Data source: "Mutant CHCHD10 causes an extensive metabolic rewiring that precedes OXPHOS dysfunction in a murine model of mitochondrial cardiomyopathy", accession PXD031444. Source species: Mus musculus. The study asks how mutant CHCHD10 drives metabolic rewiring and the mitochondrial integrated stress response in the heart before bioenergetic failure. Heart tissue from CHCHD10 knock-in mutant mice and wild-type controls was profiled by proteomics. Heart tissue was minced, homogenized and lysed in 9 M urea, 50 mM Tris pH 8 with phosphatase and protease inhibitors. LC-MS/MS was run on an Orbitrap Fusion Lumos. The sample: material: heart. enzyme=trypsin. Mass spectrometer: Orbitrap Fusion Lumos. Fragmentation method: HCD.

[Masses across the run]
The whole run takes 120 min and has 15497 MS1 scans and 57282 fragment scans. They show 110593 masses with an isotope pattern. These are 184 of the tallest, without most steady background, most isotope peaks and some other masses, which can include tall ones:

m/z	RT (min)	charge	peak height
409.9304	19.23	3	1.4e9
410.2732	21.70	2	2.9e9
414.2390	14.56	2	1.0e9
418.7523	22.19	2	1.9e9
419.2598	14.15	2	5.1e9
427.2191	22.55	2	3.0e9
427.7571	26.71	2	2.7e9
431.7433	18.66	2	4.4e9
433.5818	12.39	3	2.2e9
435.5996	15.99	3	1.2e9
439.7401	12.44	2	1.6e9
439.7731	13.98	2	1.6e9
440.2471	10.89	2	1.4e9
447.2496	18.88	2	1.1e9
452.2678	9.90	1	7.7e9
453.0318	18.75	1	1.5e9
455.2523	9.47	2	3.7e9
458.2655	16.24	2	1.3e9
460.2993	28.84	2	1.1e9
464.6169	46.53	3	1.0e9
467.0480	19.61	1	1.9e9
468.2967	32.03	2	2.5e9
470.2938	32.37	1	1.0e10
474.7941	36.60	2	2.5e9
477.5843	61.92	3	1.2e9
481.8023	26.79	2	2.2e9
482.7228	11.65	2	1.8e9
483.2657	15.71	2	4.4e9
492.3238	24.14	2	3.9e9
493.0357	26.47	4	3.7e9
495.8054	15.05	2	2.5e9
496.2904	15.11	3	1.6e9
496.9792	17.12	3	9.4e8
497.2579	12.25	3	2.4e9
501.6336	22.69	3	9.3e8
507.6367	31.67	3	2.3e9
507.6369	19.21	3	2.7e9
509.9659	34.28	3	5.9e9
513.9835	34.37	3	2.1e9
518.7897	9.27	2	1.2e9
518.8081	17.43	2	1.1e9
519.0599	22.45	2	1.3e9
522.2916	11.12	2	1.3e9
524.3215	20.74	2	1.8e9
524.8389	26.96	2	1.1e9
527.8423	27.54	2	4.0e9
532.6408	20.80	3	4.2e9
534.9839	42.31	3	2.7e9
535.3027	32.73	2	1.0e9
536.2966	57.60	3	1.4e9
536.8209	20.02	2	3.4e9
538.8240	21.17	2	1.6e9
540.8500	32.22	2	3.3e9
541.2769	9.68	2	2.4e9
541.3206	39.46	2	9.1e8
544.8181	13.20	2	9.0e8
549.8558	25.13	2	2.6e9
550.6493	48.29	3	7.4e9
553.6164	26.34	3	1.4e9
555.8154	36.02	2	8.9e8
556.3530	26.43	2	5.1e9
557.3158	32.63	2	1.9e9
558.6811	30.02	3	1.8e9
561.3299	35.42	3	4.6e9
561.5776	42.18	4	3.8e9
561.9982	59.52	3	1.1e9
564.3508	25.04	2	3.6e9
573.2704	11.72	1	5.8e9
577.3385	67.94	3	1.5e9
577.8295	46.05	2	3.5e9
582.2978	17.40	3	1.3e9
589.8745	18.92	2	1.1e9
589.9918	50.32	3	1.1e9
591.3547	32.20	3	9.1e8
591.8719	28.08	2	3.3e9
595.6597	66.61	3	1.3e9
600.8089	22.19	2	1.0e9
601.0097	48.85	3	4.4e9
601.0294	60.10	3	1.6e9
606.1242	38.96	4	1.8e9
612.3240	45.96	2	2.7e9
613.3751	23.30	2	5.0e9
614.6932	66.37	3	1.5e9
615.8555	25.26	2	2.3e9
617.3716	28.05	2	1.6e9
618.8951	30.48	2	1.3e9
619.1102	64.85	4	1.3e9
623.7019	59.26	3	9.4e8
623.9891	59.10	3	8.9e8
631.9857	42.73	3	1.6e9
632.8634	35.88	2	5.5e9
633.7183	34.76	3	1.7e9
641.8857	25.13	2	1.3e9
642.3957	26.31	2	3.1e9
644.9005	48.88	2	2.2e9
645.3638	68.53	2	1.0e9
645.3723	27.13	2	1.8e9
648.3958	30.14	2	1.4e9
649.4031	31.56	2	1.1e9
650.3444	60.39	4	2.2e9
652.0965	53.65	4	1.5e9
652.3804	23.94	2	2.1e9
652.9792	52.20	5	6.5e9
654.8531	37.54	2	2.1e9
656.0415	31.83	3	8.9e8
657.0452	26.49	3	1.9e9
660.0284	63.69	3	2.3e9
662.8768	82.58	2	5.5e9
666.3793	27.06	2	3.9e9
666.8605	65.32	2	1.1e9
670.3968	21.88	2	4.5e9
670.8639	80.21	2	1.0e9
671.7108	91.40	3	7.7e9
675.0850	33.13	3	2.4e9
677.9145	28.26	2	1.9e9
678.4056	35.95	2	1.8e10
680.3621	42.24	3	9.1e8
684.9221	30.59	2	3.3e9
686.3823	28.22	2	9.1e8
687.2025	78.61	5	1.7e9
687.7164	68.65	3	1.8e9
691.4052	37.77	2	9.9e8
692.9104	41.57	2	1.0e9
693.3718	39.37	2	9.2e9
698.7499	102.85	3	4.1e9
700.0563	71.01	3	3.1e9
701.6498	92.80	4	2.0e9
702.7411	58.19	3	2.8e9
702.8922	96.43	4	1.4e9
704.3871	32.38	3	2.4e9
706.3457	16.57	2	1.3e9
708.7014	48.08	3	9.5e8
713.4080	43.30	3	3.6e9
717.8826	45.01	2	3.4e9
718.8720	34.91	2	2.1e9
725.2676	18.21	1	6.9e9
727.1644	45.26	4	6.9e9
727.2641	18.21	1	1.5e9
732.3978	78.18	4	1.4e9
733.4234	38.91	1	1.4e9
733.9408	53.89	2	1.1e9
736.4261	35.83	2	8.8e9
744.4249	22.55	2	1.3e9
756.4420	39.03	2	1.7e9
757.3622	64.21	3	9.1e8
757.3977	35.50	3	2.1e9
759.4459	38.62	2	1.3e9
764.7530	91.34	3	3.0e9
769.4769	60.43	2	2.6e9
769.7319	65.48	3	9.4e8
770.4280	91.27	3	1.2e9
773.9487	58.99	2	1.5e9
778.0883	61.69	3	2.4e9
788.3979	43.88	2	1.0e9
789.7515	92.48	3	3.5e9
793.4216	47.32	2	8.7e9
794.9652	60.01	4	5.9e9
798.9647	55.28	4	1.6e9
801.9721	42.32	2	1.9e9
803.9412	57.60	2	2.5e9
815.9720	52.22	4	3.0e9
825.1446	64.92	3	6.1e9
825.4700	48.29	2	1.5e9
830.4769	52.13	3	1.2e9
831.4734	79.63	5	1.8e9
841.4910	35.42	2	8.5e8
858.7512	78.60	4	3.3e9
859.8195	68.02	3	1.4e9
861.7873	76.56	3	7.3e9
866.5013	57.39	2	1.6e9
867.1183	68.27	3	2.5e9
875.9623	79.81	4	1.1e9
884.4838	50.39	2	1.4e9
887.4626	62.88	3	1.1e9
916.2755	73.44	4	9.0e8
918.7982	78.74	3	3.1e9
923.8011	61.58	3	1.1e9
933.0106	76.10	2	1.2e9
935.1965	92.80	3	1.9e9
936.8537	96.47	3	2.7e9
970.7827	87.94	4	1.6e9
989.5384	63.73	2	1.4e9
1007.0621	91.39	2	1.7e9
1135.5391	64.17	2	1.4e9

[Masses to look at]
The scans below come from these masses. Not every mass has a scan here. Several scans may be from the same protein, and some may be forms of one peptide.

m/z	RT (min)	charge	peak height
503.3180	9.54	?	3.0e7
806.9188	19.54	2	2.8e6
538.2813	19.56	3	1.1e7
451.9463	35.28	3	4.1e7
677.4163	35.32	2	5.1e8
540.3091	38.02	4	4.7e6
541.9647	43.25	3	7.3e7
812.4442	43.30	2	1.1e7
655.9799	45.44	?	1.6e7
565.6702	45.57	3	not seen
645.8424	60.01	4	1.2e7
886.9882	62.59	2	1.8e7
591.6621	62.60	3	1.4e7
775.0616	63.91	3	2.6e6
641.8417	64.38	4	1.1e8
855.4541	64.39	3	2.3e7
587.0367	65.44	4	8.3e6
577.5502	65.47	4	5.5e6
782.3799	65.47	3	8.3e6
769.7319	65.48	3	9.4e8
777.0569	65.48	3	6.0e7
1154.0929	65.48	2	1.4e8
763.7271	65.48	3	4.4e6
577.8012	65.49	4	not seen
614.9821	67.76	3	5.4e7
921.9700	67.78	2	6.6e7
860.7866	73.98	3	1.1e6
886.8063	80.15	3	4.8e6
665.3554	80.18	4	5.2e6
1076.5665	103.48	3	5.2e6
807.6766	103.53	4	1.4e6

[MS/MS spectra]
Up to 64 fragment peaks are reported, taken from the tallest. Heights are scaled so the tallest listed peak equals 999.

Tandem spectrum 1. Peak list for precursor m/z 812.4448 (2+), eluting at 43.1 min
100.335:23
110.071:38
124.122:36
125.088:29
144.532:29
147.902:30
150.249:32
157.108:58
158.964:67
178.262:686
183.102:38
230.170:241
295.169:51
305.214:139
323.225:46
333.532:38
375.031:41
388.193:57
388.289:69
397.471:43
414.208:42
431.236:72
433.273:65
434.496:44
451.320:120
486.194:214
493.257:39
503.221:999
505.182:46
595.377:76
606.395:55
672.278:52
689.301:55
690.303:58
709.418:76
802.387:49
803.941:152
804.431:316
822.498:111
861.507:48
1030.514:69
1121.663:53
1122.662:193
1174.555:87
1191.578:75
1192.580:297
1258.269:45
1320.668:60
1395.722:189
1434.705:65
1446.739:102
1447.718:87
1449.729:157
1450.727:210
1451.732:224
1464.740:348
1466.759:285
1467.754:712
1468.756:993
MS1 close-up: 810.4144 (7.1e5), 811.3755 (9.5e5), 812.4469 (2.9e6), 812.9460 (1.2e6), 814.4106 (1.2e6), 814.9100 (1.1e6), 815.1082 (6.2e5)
Proposed sequence: RSGSDWILNGSK[+304.2071] (99%)
From: Long-chain specific acyl-CoA dehydrogenase, mitochondrial (Acadl, P51174)
Fragment annotation: y1 451.320 | y3 595.377 | y4 709.418 | y5 822.498 | y7 1121.663 | b4 388.193 | b5 503.221 | b6 689.301 | b7 802.387 | b5-NH3 486.194 | b6-NH3 672.278 | precursor-NH3²⁺ 803.941 | whole tag 305.214

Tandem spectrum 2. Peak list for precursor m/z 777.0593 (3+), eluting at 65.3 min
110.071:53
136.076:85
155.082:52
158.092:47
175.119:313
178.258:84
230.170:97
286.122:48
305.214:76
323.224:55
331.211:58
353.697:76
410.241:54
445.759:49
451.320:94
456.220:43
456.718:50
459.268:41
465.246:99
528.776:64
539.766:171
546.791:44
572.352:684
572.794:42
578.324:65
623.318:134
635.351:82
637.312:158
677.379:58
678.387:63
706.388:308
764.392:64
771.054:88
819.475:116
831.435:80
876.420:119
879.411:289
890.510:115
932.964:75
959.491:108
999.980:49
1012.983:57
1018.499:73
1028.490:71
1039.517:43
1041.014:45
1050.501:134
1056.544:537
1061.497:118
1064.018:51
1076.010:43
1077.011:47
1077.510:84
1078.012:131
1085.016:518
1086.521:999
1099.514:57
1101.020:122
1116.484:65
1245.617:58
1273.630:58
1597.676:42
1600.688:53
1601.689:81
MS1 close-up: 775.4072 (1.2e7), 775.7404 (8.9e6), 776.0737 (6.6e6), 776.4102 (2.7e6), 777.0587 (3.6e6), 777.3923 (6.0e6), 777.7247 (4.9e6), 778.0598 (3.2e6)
Proposed sequence: [+304.2071]-C[+57.0215]IGAIAMTEPGAGSDLQGVR with a sodium ion in place of a proton (+21.982 Da) (unlocalised) (90%)
From: Long-chain specific acyl-CoA dehydrogenase, mitochondrial (Acadl, P51174)
Fragment annotation: y1 175.119 | y3 331.211 | y4 459.268 | y5 572.352 | y8 831.435 | y10 959.491 | y11 1056.544 | y11²⁺ 528.776 | y18²⁺ 876.420 | y19²⁺ 932.964 | b1 465.246 | b2 578.324 | b3 635.351 | b4 706.388 | b5 819.475 | b6 890.510 | b9 1273.630 | y1-NH3 158.092 | y11-NH3 1039.517 | precursor-H2O³⁺ 771.054 | whole tag 305.214

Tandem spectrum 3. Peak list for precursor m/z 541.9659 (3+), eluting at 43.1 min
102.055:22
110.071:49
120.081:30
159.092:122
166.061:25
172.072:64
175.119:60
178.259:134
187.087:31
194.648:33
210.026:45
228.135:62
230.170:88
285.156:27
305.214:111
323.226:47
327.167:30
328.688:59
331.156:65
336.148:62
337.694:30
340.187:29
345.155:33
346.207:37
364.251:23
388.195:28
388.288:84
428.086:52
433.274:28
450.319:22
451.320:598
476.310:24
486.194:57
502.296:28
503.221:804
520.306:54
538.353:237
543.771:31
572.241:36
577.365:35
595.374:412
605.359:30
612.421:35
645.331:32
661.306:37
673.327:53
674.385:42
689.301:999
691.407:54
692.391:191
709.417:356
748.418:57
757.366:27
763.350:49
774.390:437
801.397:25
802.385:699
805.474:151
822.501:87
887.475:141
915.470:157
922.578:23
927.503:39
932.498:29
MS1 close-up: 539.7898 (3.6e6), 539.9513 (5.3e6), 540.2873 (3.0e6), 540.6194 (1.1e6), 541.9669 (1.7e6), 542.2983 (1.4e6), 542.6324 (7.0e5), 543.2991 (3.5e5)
The same neutral mass as scan 1, in a different charge state and at about the same time. Shared peaks include scan 1's b4, b5, b6, b7, y1, y3, y4 and y5.
Proposed sequence: RSGSDWILNGSK[+304.2071] (99%)
From: Long-chain specific acyl-CoA dehydrogenase, mitochondrial (Acadl, P51174)
Fragment annotation: y1 451.320 | y2 538.353 | y3 595.374 | y4 709.417 | y5 822.501 | b4 388.195 | b5 503.221 | b6 689.301 | b6²⁺ 345.155 | b7 802.385 | b8 915.470 | b10²⁺ 543.771 | y3-H2O 577.365 | y4-H2O 691.407 | y4-NH3 692.391 | y4-H2O²⁺ 346.207 | y5-NH3 805.474 | b5-NH3 486.194 | b6-H2O²⁺ 336.148 | a6 661.306 | a7 774.390 | a8 887.475 | int. NG 172.072 | int. LN 228.135 | int. LNG 285.156 | W immonium 159.092 | whole tag 305.214

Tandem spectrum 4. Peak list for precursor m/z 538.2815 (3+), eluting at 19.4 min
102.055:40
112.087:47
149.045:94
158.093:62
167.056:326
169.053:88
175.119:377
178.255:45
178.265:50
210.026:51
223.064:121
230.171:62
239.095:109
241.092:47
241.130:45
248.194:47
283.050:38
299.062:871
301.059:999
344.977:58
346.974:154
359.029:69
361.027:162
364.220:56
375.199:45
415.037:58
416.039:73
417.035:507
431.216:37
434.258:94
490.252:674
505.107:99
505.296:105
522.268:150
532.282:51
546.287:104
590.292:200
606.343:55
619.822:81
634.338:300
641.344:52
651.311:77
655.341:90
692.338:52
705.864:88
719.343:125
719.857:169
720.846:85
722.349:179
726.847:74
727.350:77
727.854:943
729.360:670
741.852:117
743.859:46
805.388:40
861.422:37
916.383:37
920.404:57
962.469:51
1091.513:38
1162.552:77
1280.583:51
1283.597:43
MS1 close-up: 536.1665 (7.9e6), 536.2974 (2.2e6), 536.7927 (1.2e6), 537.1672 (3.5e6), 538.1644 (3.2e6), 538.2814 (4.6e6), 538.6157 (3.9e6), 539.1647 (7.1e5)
Proposed sequence: [+304.2071]-EAETRAEFAER (99%)
From: Tropomyosin alpha-1 chain (Tpm1, P58771) (or a close relative)
Fragment annotation: y1 175.119 | y3 375.199 | y4 522.268 | y5 651.311 | y6 722.349 | y8²⁺ 490.252 | y10²⁺ 590.292 | b1 434.258 | b2 505.296 | b3 634.338 | b7²⁺ 546.287 | b8²⁺ 619.822 | b9²⁺ 655.341 | b10²⁺ 719.857 | y1-NH3 158.093 | y7-NH3 861.422 | y7-NH3²⁺ 431.216 | y8-NH3 962.469 | y9-NH3 1091.513 | y10-NH3 1162.552 | a3 606.343 | precursor-H2O³⁺ 532.282 | E immonium 102.055 | R-NH3 immonium 112.087

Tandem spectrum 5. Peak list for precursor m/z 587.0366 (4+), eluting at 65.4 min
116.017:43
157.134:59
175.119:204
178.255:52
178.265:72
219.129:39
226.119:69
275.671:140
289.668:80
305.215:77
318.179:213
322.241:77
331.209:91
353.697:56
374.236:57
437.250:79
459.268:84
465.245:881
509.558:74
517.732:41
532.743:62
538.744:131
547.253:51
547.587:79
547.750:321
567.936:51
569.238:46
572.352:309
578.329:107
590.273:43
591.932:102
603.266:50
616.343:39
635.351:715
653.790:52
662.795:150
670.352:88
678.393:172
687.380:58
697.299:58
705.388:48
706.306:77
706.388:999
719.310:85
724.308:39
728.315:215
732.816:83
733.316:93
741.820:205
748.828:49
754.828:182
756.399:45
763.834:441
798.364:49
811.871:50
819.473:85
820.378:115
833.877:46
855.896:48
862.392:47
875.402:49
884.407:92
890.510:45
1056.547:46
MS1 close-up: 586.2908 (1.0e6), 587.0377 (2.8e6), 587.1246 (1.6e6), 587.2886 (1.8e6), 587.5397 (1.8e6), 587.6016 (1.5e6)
Against scan 2, the neutral mass is about 15.96 Da heavier. The peaks in common include scan 2's b4, b5, b6, y1, y3, y4, y5 and y11. Shifted by that mass, divided by the ion's charge: scan 2's y18²⁺ to 884.407.
Proposed sequence: [+304.2071]-C[+57.0215]IGAIAMTEPGAGSDLQGVR, carrying a calcium ion in place of two protons (+37.947 Da) at an undetermined site (90%)
From: Long-chain specific acyl-CoA dehydrogenase, mitochondrial (Acadl, P51174)
Fragment annotation: y1 175.119 | y3 331.209 | y4 459.268 | y5 572.352 | y6 687.380 | y11 1056.547 | y13²⁺ 662.795 | y14²⁺ 728.315 | y15²⁺ 763.834 | y16²⁺ 820.378 | y17²⁺ 855.896 | y18²⁺ 884.407 | b1 465.245 | b2 578.329 | b3 635.351 | b4 706.388 | b5 819.473 | b6 890.510 | y6-NH3 670.352 | y7-H2O 756.399 | y12-H2O²⁺ 603.266 | y13-H2O²⁺ 653.790 | y14-H2O²⁺ 719.310 | y15-H2O²⁺ 754.828 | y18-H2O²⁺ 875.402 | a1 437.250 | a4 678.393 | int. PGA 226.119 | whole tag 305.215

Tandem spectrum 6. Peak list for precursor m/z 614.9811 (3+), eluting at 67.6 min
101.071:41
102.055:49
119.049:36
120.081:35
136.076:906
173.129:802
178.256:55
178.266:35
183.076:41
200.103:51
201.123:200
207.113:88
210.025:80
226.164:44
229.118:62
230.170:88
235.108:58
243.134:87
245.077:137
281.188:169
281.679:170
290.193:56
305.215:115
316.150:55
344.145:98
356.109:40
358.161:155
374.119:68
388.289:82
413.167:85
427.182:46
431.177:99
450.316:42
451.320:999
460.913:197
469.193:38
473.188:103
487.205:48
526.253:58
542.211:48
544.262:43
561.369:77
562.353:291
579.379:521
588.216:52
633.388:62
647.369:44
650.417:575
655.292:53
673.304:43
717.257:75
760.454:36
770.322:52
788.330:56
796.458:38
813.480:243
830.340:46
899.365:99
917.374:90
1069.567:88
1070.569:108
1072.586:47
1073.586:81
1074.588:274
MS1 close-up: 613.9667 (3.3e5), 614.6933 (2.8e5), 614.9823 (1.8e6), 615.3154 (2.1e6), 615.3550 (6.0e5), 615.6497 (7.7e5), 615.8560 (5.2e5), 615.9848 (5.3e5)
Proposed sequence: SIDDLEDELYAQK[+304.2071] (99%)
From: Tropomyosin alpha-1 chain (Tpm1, P58771)
Fragment annotation: y1 451.320 | y1²⁺ 226.164 | y2 579.379 | y2²⁺ 290.193 | y3 650.417 | y4 813.480 | b2 201.123 | b3 316.150 | b4 431.177 | b5 544.262 | b6 673.304 | b7 788.330 | b8 917.374 | y2-H2O 561.369 | y2-NH3 562.353 | y2-NH3²⁺ 281.679 | y3-NH3 633.388 | y4-NH3 796.458 | b4-H2O 413.167 | b5-H2O 526.253 | b6-H2O 655.292 | b7-H2O 770.322 | b8-H2O 899.365 | a2 173.129 | int. AQ 200.103 | int. YA-CO 207.113 | int. ID 229.118 | int. YA 235.108 | int. LE 243.134 | int. ED 245.077 | int. IDD 344.145 | int. EDE-H2O 356.109 | int. DLE 358.161 | int. EDE 374.119 | int. DDLE 473.188 | int. LEDE 487.205 | Q immonium 101.071 | E immonium 102.055 | Y immonium 136.076 | whole tag 305.215

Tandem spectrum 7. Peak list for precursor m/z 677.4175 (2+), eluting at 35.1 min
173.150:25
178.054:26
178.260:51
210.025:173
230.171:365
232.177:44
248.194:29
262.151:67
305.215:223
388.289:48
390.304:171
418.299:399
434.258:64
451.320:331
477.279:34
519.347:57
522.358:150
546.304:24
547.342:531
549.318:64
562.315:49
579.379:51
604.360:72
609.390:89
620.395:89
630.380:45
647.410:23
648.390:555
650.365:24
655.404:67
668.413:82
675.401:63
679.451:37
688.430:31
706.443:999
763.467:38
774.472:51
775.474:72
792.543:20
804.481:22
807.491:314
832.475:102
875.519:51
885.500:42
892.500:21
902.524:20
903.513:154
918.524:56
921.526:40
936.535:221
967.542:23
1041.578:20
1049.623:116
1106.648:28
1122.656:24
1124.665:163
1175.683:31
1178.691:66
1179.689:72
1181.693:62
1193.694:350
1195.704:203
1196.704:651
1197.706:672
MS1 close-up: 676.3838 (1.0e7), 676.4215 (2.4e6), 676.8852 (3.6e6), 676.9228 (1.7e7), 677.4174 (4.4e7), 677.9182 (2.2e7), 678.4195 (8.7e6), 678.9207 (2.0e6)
Proposed sequence: [+304.2071]-LETPSAK[+304.2071] (99%)
From: Long-chain specific acyl-CoA dehydrogenase, mitochondrial (Acadl, P51174)
Fragment annotation: y1 451.320 | y2 522.358 | y3 609.390 | y4 706.443 | y5 807.491 | y6 936.535 | b1 418.299 | b2 547.342 | b3 648.390 | b5 832.475 | b6 903.513 | y4-H2O 688.430 | y6-H2O 918.524 | b3-H2O 630.380 | b6-H2O 885.500 | a1 390.304 | a2 519.347 | a3 620.395 | a5 804.481 | a6 875.519 | precursor-H2O²⁺ 668.413 | whole tag 305.215

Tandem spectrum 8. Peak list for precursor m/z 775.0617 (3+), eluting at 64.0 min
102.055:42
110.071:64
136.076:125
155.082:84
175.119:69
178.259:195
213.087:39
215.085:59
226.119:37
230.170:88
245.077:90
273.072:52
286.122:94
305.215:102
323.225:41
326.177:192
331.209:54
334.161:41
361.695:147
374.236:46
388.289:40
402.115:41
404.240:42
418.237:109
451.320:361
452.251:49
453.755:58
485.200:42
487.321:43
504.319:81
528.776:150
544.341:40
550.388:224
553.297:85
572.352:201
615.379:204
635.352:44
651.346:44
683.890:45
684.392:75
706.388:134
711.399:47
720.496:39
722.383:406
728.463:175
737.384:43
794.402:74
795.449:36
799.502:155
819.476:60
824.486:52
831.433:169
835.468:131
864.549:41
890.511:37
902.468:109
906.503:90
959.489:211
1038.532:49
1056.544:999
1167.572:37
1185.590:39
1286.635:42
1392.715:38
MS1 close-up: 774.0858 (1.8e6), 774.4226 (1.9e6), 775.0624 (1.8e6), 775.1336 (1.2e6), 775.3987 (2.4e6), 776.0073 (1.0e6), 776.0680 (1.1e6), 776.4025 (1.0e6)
Compared with scan 2, this peptide measures about 5.99 Da lighter. The peaks in common include that scan's b6, y1, y3, y5, y8, y10, y11 and y11²⁺.
Proposed sequence: [+304.2071]-C[+57.0215]IGAIAM[+15.9949]TEPGAGSDLQGVR (99%)
From: Long-chain specific acyl-CoA dehydrogenase, mitochondrial (Acadl, P51174)
Fragment annotation: y1 175.119 | y3 331.209 | y5 572.352 | y8 831.433 | y9 902.468 | y10 959.489 | y11 1056.544 | y11²⁺ 528.776 | y12 1185.590 | y13 1286.635 | b3 635.352 | b4 706.388 | b5 819.476 | b6 890.511 | y11-H2O 1038.532 | y12-H2O 1167.572 | int. PGA 226.119 | int. PGAGSD 485.200 | E immonium 102.055 | whole tag 305.215

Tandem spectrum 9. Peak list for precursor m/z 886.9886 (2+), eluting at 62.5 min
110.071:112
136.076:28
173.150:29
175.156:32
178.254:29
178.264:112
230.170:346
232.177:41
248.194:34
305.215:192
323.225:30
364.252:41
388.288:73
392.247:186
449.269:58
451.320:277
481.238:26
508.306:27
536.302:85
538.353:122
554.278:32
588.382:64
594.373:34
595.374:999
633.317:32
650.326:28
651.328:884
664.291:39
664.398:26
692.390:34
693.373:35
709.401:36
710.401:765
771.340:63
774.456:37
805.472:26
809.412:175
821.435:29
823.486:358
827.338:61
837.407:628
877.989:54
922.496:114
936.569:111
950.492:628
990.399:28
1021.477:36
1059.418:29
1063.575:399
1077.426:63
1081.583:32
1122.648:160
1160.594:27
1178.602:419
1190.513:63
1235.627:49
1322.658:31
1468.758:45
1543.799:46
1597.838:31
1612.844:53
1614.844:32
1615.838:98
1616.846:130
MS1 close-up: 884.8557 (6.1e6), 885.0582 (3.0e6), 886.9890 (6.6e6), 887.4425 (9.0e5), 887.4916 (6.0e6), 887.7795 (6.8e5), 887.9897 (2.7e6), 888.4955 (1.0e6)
Compared with scan 3, this peptide measures about 149.09 Da heavier. Recurring here: scan 3's y1, y2 and y3.
Proposed sequence: [+304.2071]-SGSDWILN[+0.9840]GSK[+304.2071] (99%)
From: Long-chain specific acyl-CoA dehydrogenase, mitochondrial (Acadl, P51174)
Fragment annotation: y1 451.320 | y2 538.353 | y3 595.374 | y4 710.401 | y5 823.486 | y6 936.569 | y7 1122.648 | b1 392.247 | b2 449.269 | b3 536.302 | b4 651.328 | b5 837.407 | b6 950.492 | b7 1063.575 | b8 1178.602 | b9 1235.627 | b10 1322.658 | y4-H2O 692.390 | y4-NH3 693.373 | y5-H2O 805.472 | b4-H2O 633.317 | b8-H2O 1160.594 | a1 364.252 | a3 508.306 | a5 809.412 | a6 922.496 | precursor-H2O²⁺ 877.989 | whole tag 305.215

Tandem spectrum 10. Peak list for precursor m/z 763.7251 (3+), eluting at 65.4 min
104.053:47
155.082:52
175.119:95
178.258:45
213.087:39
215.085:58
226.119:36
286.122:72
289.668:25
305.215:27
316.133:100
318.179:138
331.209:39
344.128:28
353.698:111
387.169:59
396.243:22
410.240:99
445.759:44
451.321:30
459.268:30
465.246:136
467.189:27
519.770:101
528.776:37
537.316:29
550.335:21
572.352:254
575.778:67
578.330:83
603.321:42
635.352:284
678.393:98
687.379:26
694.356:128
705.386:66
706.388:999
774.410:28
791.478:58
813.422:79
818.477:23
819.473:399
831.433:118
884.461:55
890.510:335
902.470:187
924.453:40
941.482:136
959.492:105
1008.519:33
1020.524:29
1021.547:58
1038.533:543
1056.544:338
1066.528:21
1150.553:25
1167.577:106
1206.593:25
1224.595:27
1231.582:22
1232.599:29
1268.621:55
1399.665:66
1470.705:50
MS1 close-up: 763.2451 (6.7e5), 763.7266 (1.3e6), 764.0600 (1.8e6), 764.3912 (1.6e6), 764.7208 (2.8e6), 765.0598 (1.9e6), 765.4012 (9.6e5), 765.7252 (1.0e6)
Proposed sequence: no confident match

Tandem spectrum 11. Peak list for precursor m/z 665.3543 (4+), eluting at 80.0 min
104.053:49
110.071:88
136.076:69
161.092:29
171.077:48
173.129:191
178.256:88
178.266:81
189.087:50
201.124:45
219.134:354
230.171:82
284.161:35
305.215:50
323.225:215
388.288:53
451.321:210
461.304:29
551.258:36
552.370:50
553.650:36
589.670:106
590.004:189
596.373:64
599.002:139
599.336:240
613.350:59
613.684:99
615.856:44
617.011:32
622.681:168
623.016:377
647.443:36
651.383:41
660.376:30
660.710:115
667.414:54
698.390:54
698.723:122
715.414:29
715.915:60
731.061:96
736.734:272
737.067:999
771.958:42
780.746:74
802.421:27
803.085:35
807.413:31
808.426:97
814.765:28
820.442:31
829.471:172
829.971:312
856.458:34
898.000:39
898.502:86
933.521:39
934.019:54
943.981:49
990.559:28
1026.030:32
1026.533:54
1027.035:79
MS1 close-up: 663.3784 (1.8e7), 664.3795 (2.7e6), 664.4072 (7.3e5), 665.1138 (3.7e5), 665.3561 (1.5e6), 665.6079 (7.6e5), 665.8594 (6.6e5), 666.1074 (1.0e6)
Proposed sequence: [+304.2071]-YK[+304.2071]AISEELDHALNDMTSI (99%)
From: Tropomyosin alpha-1 chain (Tpm1, P58771)
Fragment annotation: y2 219.134 | b7²⁺ 715.414 | b8²⁺ 771.958 | b9²⁺ 829.471 | b10²⁺ 898.000 | b10³⁺ 599.002 | b11²⁺ 933.521 | b11³⁺ 622.681 | b12³⁺ 660.376 | b13³⁺ 698.390 | b14³⁺ 736.734 | y2-H2O 201.124 | M immonium 104.053 | H immonium 110.071 | Y immonium 136.076 | whole tag 305.215 | b10³⁺ isotope 599.336 | b13³⁺ isotope 698.723 | b9²⁺ isotope 829.971 | b11²⁺ isotope 934.019

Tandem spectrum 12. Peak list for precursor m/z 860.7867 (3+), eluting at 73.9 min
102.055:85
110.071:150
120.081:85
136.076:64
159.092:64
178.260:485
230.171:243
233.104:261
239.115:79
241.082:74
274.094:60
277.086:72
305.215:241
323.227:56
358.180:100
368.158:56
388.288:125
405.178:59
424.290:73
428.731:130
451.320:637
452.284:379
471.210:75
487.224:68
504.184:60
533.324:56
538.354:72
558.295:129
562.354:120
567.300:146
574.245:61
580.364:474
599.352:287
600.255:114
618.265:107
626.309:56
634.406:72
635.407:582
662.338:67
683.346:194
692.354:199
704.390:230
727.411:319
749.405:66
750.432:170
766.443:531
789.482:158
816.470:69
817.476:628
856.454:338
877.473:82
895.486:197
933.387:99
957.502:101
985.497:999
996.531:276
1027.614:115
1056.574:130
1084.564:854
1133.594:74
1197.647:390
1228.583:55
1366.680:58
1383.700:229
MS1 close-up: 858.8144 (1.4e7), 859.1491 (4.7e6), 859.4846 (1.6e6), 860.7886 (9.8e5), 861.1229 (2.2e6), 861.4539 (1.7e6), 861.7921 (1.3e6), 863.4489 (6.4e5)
Proposed sequence: [+304.2071]-FFQEEVIPH[+15.9949]HTEWEK[+304.2071] (40%); else [+304.2071]-FFQEEVIP[+15.9949]HHTEWEK[+304.2071] (35%); else other (25%)
From: Long-chain specific acyl-CoA dehydrogenase, mitochondrial (Acadl, P51174), if the peptide is right
Fragment annotation under the best match: y1 451.320 | y2 580.364 | y3 766.443 | y4 895.486 | y5 996.531 | y6 1133.594 | y6²⁺ 567.300 | y8 1383.700 | y8²⁺ 692.354 | b1 452.284 | b2 599.352 | b3 727.411 | b4 856.454 | b5 985.497 | b6 1084.564 | b7 1197.647 | y2-H2O 562.354 | y4-H2O 877.473 | y6-H2O²⁺ 558.295 | y8-NH3 1366.680 | y8-H2O²⁺ 683.346 | a1 424.290 | a5 957.502 | a6 1056.574 | int. HT 239.115 | int. HTE 368.158 | int. FQE 405.178 | int. PH[+15.9949]HTE 618.265 | E immonium 102.055 | H immonium 110.071 | F immonium 120.081 | W immonium 159.092 | whole tag 305.215

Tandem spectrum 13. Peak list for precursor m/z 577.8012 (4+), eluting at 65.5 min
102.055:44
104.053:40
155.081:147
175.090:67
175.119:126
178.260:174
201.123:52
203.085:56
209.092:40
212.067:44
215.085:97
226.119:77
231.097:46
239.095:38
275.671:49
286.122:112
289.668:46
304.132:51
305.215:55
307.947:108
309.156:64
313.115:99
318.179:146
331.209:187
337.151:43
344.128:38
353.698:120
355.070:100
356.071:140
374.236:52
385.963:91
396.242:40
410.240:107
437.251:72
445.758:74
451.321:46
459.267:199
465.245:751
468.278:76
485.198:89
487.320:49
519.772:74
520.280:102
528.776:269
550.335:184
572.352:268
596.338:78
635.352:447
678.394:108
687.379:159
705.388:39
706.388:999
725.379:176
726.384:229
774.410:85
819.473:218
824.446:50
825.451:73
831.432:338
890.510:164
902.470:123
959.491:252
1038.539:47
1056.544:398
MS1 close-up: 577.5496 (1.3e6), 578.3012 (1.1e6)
Proposed sequence: [+304.2071]-C[+57.0215]IGAIAMTEPGAGSDLQGVR picked at isotope +1 (99%)
From: Long-chain specific acyl-CoA dehydrogenase, mitochondrial (Acadl, P51174)
Fragment annotation: y1 175.119 | y3 331.209 | y4 459.267 | y5 572.352 | y6 687.379 | y7 774.410 | y8 831.432 | y9 902.470 | y10 959.491 | y11 1056.544 | y11²⁺ 528.776 | b1 465.245 | b3 635.352 | b4 706.388 | b5 819.473 | b6 890.510 | y11-H2O 1038.539 | y11-H2O²⁺ 519.772 | a1 437.251 | a2 550.335 | a4 678.394 | int. PG 155.081 | int. AM-CO 175.090 | int. AM 203.085 | int. PGA 226.119 | int. TE 231.097 | int. AMT-H2O 286.122 | int. AMT 304.132 | int. PGAGSD 485.198 | E immonium 102.055 | M immonium 104.053 | whole tag 305.215

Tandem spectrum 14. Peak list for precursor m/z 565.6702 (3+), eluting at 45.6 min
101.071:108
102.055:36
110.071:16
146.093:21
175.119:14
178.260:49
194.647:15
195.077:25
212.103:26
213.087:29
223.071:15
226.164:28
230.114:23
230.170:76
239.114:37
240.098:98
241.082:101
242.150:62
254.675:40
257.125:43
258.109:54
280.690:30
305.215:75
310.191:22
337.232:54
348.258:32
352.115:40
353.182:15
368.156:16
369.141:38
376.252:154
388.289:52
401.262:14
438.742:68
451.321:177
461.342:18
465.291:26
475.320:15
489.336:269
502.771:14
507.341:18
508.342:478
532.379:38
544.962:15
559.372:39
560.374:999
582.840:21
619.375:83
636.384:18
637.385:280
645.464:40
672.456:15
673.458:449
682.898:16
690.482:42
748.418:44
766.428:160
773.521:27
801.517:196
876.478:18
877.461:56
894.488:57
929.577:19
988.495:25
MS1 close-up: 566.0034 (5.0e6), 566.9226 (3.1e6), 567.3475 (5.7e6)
Proposed sequence: [+304.2071]-ALALQQEEGK[+304.2071] (99%)
From: Mitochondrial chaperone BCS1 (Bcs1l, Q9CZP5)
Fragment annotation: y1 451.321 | y1²⁺ 226.164 | y2 508.342 | y2²⁺ 254.675 | y3 637.385 | y4 766.428 | y5 894.488 | b1 376.252 | b2 489.336 | b3 560.374 | b4 673.458 | b5 801.517 | b6 929.577 | y3-H2O 619.375 | y3-H2O²⁺ 310.191 | y4-H2O 748.418 | y5-H2O 876.478 | y5-NH3 877.461 | y5-H2O²⁺ 438.742 | y6-H2O²⁺ 502.771 | a1 348.258 | a2 461.342 | a3 532.379 | a4 645.464 | a5 773.521 | int. QE-CO 230.114 | int. QE-H2O 240.098 | int. LQ 242.150 | int. QQ 257.125 | int. QE 258.109 | Q immonium 101.071 | E immonium 102.055 | whole tag 305.215

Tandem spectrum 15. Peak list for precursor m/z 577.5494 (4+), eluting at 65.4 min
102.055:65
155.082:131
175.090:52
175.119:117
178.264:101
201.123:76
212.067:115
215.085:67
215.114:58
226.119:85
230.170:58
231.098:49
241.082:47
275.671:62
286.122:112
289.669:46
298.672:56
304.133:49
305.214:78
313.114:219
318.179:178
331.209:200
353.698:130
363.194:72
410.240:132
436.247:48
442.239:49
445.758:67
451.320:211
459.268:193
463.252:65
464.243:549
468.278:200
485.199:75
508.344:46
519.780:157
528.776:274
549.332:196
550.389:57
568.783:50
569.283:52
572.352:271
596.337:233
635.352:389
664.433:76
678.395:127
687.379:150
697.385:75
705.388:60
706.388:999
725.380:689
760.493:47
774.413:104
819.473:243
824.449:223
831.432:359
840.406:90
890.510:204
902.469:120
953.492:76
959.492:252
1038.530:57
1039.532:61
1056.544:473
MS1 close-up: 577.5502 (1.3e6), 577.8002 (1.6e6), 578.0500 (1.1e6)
Relative to scan 8, the neutral mass is about 15.99 Da lighter. Recurring here: that scan's y1, y3, y5, y8, y9, y10, y11 and y11²⁺.
Proposed sequence: [+304.2071]-C[+57.0215]IGAIAMTEPGAGSDLQGVR (99%)
From: Long-chain specific acyl-CoA dehydrogenase, mitochondrial (Acadl, P51174)
Fragment annotation: y1 175.119 | y3 331.209 | y4 459.268 | y5 572.352 | y6 687.379 | y7 774.413 | y8 831.432 | y9 902.469 | y10 959.492 | y11 1056.544 | y11²⁺ 528.776 | b3 635.352 | b4 706.388 | b5 819.473 | b6 890.510 | y4-NH3 442.239 | y11-H2O 1038.530 | a4 678.395 | int. PG 155.082 | int. PGA 226.119 | int. TE 231.098 | int. AMT-H2O 286.122 | int. AMT 304.133 | int. PGAGSD 485.199 | E immonium 102.055 | whole tag 305.214 | y11-H2O isotope 1039.532

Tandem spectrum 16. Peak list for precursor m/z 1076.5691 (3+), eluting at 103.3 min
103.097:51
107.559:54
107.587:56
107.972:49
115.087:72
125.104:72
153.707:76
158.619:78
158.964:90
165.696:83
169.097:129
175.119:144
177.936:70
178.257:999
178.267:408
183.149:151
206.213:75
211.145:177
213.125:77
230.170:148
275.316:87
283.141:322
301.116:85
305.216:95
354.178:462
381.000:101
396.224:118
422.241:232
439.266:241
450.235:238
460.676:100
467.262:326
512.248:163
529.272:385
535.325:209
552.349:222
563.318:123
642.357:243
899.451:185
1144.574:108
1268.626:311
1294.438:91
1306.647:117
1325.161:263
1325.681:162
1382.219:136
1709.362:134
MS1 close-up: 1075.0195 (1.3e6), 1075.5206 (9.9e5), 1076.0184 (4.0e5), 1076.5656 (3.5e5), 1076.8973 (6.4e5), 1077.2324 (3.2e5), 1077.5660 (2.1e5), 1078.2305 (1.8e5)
Proposed sequence: LPANALLGEENK[+304.2071]GFYYLMQELPQER (90%)
From: Long-chain specific acyl-CoA dehydrogenase, mitochondrial (Acadl, P51174)
Fragment annotation: y1 175.119 | y4 529.272 | y5 642.357 | y7 899.451 | y7²⁺ 450.235 | y10 1306.647 | b2 211.145 | b4 396.224 | b5 467.262 | y4-NH3 512.248 | b6-NH3 563.318 | a2 183.149 | a5 439.266 | int. PAN 283.141 | int. PANA 354.178 | whole tag 305.216

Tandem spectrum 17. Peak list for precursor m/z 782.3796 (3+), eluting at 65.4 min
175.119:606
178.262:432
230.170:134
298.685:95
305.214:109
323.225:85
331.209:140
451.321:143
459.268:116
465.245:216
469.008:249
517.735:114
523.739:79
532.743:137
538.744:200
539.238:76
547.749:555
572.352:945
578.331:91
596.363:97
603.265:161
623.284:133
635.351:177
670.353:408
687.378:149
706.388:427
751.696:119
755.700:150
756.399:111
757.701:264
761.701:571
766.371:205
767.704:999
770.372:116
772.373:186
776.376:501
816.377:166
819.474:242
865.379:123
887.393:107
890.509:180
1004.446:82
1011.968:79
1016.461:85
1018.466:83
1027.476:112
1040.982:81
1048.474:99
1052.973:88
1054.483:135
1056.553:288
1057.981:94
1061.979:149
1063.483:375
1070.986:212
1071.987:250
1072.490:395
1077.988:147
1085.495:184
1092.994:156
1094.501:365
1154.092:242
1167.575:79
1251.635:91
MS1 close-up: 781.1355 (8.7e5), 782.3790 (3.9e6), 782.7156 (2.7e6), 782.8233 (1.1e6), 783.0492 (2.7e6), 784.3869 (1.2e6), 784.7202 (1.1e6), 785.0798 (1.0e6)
The same neutral mass as scan 5, in a different charge state and at about the same time. A modification may sit on another residue here, which would move the fragments between the two sites. The peaks in common include scan 5's b3, b4, b5, b6, y1, y3, y4 and y5.
Proposed sequence: [+304.2071]-C[+57.0215]IGAIAMTEPGAGSDLQGVR with a calcium ion in place of two protons (+37.947 Da); the site is not settled (90%)
From: Long-chain specific acyl-CoA dehydrogenase, mitochondrial (Acadl, P51174)
Fragment annotation: y1 175.119 | y3 331.209 | y4 459.268 | y5 572.352 | y11²⁺ 547.749 | b1 465.245 | b2 578.331 | b3 635.351 | b4 706.388 | b5 819.474 | b6 890.509 | b9 1251.635 | y11-H2O²⁺ 538.744 | y11-NH3²⁺ 539.238 | y12-H2O²⁺ 603.265 | precursor-H2O³⁺ 776.376 | whole tag 305.214

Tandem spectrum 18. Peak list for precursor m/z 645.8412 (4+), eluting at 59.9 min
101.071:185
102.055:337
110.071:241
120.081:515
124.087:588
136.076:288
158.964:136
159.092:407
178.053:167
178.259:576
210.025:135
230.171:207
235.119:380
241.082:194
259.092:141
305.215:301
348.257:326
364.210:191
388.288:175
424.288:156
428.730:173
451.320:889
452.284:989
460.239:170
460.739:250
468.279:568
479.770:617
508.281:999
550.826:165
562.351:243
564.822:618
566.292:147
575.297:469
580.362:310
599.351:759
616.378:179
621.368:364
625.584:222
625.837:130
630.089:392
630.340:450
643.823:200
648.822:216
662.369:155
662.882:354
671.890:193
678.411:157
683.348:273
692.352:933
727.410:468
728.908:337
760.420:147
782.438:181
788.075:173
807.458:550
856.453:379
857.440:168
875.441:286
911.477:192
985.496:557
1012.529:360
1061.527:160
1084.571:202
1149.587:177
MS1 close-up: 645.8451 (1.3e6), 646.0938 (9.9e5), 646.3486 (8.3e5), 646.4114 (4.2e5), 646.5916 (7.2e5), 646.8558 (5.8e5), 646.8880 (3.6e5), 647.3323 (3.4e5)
Proposed sequence: [+304.2071]-FFQEEVIPHHTEW[+15.9949]EK[+304.2071] (90%)
From: Long-chain specific acyl-CoA dehydrogenase, mitochondrial (Acadl, P51174)
Fragment annotation: y1 451.320 | y2 580.362 | y3 782.438 | y4 911.477 | y5 1012.529 | y6 1149.587 | y6²⁺ 575.297 | y7²⁺ 643.823 | y8²⁺ 692.352 | b1 452.284 | b2 599.351 | b3 727.410 | b4 856.453 | b5 985.496 | b6 1084.571 | y2-H2O 562.351 | y6-H2O²⁺ 566.292 | y8-H2O²⁺ 683.348 | a1 424.288 | int. PH 235.119 | int. EE-H2O 241.082 | int. EE 259.092 | Q immonium 101.071 | E immonium 102.055 | H immonium 110.071 | F immonium 120.081 | W immonium 159.092 | whole tag 305.215

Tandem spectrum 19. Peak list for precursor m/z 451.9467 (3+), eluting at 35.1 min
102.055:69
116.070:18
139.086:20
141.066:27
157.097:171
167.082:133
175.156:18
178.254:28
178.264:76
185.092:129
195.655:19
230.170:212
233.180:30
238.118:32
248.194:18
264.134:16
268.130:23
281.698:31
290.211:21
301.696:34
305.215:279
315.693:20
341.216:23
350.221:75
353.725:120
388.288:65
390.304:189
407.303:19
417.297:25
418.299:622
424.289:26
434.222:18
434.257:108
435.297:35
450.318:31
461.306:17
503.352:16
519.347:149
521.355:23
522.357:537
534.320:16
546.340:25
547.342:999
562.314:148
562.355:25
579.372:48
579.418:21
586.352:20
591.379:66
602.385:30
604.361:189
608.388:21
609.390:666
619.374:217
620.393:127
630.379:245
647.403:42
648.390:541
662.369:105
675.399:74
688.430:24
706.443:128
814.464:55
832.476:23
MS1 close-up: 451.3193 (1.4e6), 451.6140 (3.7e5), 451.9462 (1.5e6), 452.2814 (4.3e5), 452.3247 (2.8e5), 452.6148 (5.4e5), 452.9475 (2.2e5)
The same neutral mass as scan 7, in a different charge state and at about the same time. Recurring here: that scan's b1, b2, b3, b5, y2, y3 and y4.
Proposed sequence: [+304.2071]-LETPSAK[+304.2071] (99%)
From: Long-chain specific acyl-CoA dehydrogenase, mitochondrial (Acadl, P51174)
Fragment annotation: y2 522.357 | y3 609.390 | y4 706.443 | y4²⁺ 353.725 | b1 418.299 | b2 547.342 | b3 648.390 | b5 832.476 | y3-H2O 591.379 | y4-H2O 688.430 | b3-H2O 630.379 | b5-H2O 814.464 | a1 390.304 | a2 519.347 | a3 620.393 | int. PS-CO 157.097 | int. PS-H2O 167.082 | int. PS 185.092 | E immonium 102.055 | whole tag 305.215

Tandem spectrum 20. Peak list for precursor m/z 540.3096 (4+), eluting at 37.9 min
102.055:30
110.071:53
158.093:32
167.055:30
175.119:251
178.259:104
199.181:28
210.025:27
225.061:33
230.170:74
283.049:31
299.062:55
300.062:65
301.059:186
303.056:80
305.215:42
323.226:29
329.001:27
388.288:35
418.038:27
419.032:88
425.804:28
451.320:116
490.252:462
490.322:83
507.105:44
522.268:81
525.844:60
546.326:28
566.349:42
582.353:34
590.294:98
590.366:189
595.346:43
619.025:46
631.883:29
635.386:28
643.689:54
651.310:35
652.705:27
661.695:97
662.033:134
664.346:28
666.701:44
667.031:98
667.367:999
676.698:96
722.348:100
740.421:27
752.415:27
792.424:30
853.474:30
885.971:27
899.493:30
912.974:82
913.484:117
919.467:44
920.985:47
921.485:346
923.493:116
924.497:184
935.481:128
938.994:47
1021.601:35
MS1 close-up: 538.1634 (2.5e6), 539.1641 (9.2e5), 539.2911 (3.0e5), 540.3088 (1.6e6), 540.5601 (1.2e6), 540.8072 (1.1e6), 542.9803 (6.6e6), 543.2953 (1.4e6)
Against scan 4, the neutral mass is about 545.39 Da heavier. Shared peaks include that scan's y1, y4, y5, y6, y8²⁺ and y10²⁺.
Proposed sequence: [+304.2071]-LK[+304.2071]EAETRAEFAER (99%)
From: Tropomyosin alpha-1 chain (Tpm1, P58771) (or a close relative)
Fragment annotation: y1 175.119 | y4 522.268 | y5 651.310 | y6 722.348 | y8²⁺ 490.252 | y10²⁺ 590.294 | b2²⁺ 425.804 | b3²⁺ 490.322 | b4²⁺ 525.844 | b5²⁺ 590.366 | b9³⁺ 546.326 | b10³⁺ 595.346 | b11³⁺ 619.025 | b12³⁺ 662.033 | y1-NH3 158.093 | b6-H2O²⁺ 631.883 | E immonium 102.055 | whole tag 305.215

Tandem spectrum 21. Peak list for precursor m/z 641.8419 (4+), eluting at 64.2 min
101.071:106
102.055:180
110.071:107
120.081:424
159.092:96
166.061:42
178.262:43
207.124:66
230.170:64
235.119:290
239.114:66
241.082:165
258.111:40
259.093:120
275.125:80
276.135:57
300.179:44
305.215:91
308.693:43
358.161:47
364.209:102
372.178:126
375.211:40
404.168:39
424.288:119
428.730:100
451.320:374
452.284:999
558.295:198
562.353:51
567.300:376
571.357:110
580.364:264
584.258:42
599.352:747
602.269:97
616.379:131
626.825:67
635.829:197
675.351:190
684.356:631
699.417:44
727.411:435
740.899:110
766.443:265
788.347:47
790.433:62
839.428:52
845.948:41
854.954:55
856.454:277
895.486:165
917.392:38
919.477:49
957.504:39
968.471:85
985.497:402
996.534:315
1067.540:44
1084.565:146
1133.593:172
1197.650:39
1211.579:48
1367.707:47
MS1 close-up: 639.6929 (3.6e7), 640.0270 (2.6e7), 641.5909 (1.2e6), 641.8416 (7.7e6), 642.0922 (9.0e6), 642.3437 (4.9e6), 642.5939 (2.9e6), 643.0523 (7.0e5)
Compared with scan 18, this peptide measures about 16.00 Da lighter. Shared peaks include scan 18's b1, b2, b3, b4, b5, b6, y1 and y2. Moved by the same mass, divided by the ion's charge: scan 18's y3 to 766.443, y4 to 895.486, y5 to 996.534, y6 to 1133.593, y6²⁺ to 567.300.
Proposed sequence: [+304.2071]-FFQEEVIPHHTEWEK[+304.2071] (99%)
From: Long-chain specific acyl-CoA dehydrogenase, mitochondrial (Acadl, P51174)
Fragment annotation: y1 451.320 | y2 580.364 | y3 766.443 | y4 895.486 | y5 996.534 | y6 1133.593 | y6²⁺ 567.300 | y7²⁺ 635.829 | y8 1367.707 | y8²⁺ 684.356 | y9²⁺ 740.899 | y10²⁺ 790.433 | y11²⁺ 854.954 | y12²⁺ 919.477 | b1 452.284 | b2 599.352 | b3 727.411 | b4 856.454 | b5 985.497 | b6 1084.565 | b7 1197.650 | y2-H2O 562.353 | y3-NH3²⁺ 375.211 | y6-H2O²⁺ 558.295 | y7-H2O²⁺ 626.825 | y8-H2O²⁺ 675.351 | y11-H2O²⁺ 845.948 | b4-NH3 839.428 | b5-NH3 968.471 | b6-NH3 1067.540 | a1 424.288 | a2 571.357 | a3 699.417 | a5 957.504 | int. PH-CO 207.124 | int. PH 235.119 | int. HT 239.114 | int. EE-H2O 241.082 | int. QE 258.111 | int. EE 259.093 | int. HH 275.125 | int. FQ 276.135 | int. EEV 358.161 | int. PHH 372.178 | int. PHHTE 602.269 | int. PHHTEW 788.347 | Q immonium 101.071 | E immonium 102.055 | H immonium 110.071 | F immonium 120.081 | W immonium 159.092 | whole tag 305.215

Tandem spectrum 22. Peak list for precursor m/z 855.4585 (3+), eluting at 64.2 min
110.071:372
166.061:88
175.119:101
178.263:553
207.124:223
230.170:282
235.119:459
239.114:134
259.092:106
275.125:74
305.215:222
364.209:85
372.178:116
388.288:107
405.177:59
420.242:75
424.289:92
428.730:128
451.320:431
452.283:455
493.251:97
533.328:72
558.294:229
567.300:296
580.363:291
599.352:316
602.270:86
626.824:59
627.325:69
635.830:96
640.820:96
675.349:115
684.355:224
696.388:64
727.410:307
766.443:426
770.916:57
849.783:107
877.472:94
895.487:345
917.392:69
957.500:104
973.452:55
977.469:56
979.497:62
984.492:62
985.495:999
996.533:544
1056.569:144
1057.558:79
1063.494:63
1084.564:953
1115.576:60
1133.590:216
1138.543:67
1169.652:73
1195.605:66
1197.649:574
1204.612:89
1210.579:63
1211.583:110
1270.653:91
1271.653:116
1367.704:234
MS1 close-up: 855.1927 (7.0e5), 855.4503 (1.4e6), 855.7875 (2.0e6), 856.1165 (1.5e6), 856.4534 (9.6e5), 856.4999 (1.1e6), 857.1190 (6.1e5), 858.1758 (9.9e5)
The same neutral mass as scan 21, at another charge and at about the same time. Recurring here: that scan's y3, y4, y5, y6, y6²⁺, y7²⁺, y8 and y8²⁺.
Proposed sequence: [+304.2071]-FFQEEVIPHHTEWEK[+304.2071] (99%)
From: Long-chain specific acyl-CoA dehydrogenase, mitochondrial (Acadl, P51174)
Fragment annotation: y1 451.320 | y2 580.363 | y3 766.443 | y4 895.487 | y5 996.533 | y6 1133.590 | y6²⁺ 567.300 | y7 1270.653 | y7²⁺ 635.830 | y8 1367.704 | y8²⁺ 684.355 | b1 452.283 | b2 599.352 | b3 727.410 | b5 985.495 | b6 1084.564 | b7 1197.649 | y4-H2O 877.472 | y6-H2O 1115.576 | y6-H2O²⁺ 558.294 | y7-H2O²⁺ 626.824 | y8-H2O²⁺ 675.349 | b13-NH3²⁺ 984.492 | a1 424.289 | a5 957.500 | a6 1056.569 | a7 1169.652 | precursor-NH3³⁺ 849.783 | int. PH-CO 207.124 | int. PH 235.119 | int. HT 239.114 | int. EE 259.092 | int. HH 275.125 | int. PHH 372.178 | int. FQE 405.177 | int. PHHTE 602.270 | H immonium 110.071 | whole tag 305.215 | y7-H2O²⁺ isotope 627.325 | y7 isotope 1271.653

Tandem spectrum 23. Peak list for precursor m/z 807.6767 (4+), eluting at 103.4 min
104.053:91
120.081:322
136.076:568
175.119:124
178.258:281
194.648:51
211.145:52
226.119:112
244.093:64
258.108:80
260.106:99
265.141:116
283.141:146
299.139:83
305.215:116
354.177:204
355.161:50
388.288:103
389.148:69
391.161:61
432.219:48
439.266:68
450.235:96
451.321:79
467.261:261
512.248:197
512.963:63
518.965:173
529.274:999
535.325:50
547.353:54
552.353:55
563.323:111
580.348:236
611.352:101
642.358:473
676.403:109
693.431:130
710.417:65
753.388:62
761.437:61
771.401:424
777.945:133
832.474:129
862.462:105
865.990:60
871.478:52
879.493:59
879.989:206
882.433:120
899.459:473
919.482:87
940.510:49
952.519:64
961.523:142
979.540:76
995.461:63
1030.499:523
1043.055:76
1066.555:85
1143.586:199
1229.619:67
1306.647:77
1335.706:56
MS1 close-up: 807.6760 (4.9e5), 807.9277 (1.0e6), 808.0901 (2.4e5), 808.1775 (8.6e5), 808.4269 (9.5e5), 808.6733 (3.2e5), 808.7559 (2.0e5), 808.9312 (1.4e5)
The same neutral mass as scan 16, at another charge and at about the same time. The peaks in common include scan 16's b2, b5, y1, y4, y5, y7, y7²⁺ and y10.
Proposed sequence: LPANALLGEENK[+304.2071]GFYYLMQELPQER (99%)
From: Long-chain specific acyl-CoA dehydrogenase, mitochondrial (Acadl, P51174)
Fragment annotation: y1 175.119 | y3 432.219 | y4 529.274 | y4²⁺ 265.141 | y5 642.358 | y6 771.401 | y7 899.459 | y7²⁺ 450.235 | y8 1030.499 | y9 1143.586 | y10 1306.647 | b2 211.145 | b5 467.261 | b6 580.348 | b7 693.431 | b9 879.493 | b12²⁺ 777.945 | b14²⁺ 879.989 | b15²⁺ 961.523 | b16²⁺ 1043.055 | y4-NH3 512.248 | y6-H2O 753.388 | y7-NH3 882.433 | b6-NH3 563.323 | b7-NH3 676.403 | b9-NH3 862.462 | b14-NH3²⁺ 871.478 | b15-H2O²⁺ 952.519 | a5 439.266 | a6 552.353 | int. PQ 226.119 | int. EN 244.093 | int. QE 258.108 | int. MQ 260.106 | int. PAN 283.141 | int. PANA 354.177 | int. PQE 355.161 | int. MQE 389.148 | int. NK[+304.2071] 547.353 | M immonium 104.053 | F immonium 120.081 | Y immonium 136.076 | whole tag 305.215

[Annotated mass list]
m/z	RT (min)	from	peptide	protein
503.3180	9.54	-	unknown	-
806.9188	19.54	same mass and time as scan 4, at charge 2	[+304.2071]-EAETRAEFAER	Tpm1 (or a close relative)
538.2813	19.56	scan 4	[+304.2071]-EAETRAEFAER	Tpm1 (or a close relative)
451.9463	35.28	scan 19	[+304.2071]-LETPSAK[+304.2071]	Acadl
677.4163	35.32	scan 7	[+304.2071]-LETPSAK[+304.2071]	Acadl
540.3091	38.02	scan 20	[+304.2071]-LK[+304.2071]EAETRAEFAER	Tpm1 (or a close relative)
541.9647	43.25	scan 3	RSGSDWILNGSK[+304.2071]	Acadl
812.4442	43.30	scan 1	RSGSDWILNGSK[+304.2071]	Acadl
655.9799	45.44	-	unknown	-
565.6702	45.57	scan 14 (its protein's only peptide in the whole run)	[+304.2071]-ALALQQEEGK[+304.2071]	Bcs1l (rests on one peptide)
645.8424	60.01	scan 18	[+304.2071]-FFQEEVIPHHTEW[+15.9949]EK[+304.2071]	Acadl
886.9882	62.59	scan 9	[+304.2071]-SGSDWILN[+0.9840]GSK[+304.2071]	Acadl
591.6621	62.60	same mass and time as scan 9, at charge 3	[+304.2071]-SGSDWILN[+0.9840]GSK[+304.2071]	Acadl
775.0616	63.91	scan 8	[+304.2071]-C[+57.0215]IGAIAM[+15.9949]TEPGAGSDLQGVR	Acadl
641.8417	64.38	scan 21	[+304.2071]-FFQEEVIPHHTEWEK[+304.2071]	Acadl
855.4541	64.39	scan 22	[+304.2071]-FFQEEVIPHHTEWEK[+304.2071]	Acadl
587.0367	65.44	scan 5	[+304.2071]-C[+57.0215]IGAIAMTEPGAGSDLQGVR and a calcium ion in place of two protons (+37.947 Da), position not fixed by the fragments	Acadl
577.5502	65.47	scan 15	[+304.2071]-C[+57.0215]IGAIAMTEPGAGSDLQGVR	Acadl
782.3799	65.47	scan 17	[+304.2071]-C[+57.0215]IGAIAMTEPGAGSDLQGVR + a calcium ion in place of two protons (+37.947 Da) (site open)	Acadl
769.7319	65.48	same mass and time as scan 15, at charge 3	[+304.2071]-C[+57.0215]IGAIAMTEPGAGSDLQGVR	Acadl
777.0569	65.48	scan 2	[+304.2071]-C[+57.0215]IGAIAMTEPGAGSDLQGVR + a sodium ion in place of a proton (+21.982 Da) (site open)	Acadl
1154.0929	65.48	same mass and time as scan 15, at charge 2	[+304.2071]-C[+57.0215]IGAIAMTEPGAGSDLQGVR	Acadl
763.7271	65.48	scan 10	unknown	-
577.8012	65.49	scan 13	[+304.2071]-C[+57.0215]IGAIAMTEPGAGSDLQGVR picked at isotope +1	Acadl
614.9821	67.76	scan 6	SIDDLEDELYAQK[+304.2071]	Tpm1
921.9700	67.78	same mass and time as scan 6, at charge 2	SIDDLEDELYAQK[+304.2071]	Tpm1
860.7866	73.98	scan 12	[+304.2071]-FFQEEVIPH[+15.9949]HTEWEK[+304.2071] (only a guess)	Acadl, if the peptide is right
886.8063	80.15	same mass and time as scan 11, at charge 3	[+304.2071]-YK[+304.2071]AISEELDHALNDMTSI	Tpm1
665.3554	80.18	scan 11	[+304.2071]-YK[+304.2071]AISEELDHALNDMTSI	Tpm1
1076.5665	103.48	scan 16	LPANALLGEENK[+304.2071]GFYYLMQELPQER	Acadl
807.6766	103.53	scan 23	LPANALLGEENK[+304.2071]GFYYLMQELPQER	Acadl

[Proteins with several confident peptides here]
- Scans 1, 2, 3, 5, 7, 8, 9, 13, 15, 16, 17, 18, 19, 21, 22 and 23: 6 peptides of Long-chain specific acyl-CoA dehydrogenase, mitochondrial (Acadl, P51174). These scans cover residues 36-42, 67-81, 166-185, 190-201 and 268-292 of its 430 residues. Scan 12 may belong here too.
- Scans 4, 6, 11 and 20: 4 peptides of Tropomyosin alpha-1 chain (Tpm1, P58771). These scans cover residues 232-244, 252-264 and 267-284 of its 284 residues. 2 of the peptides could also come from a close relative.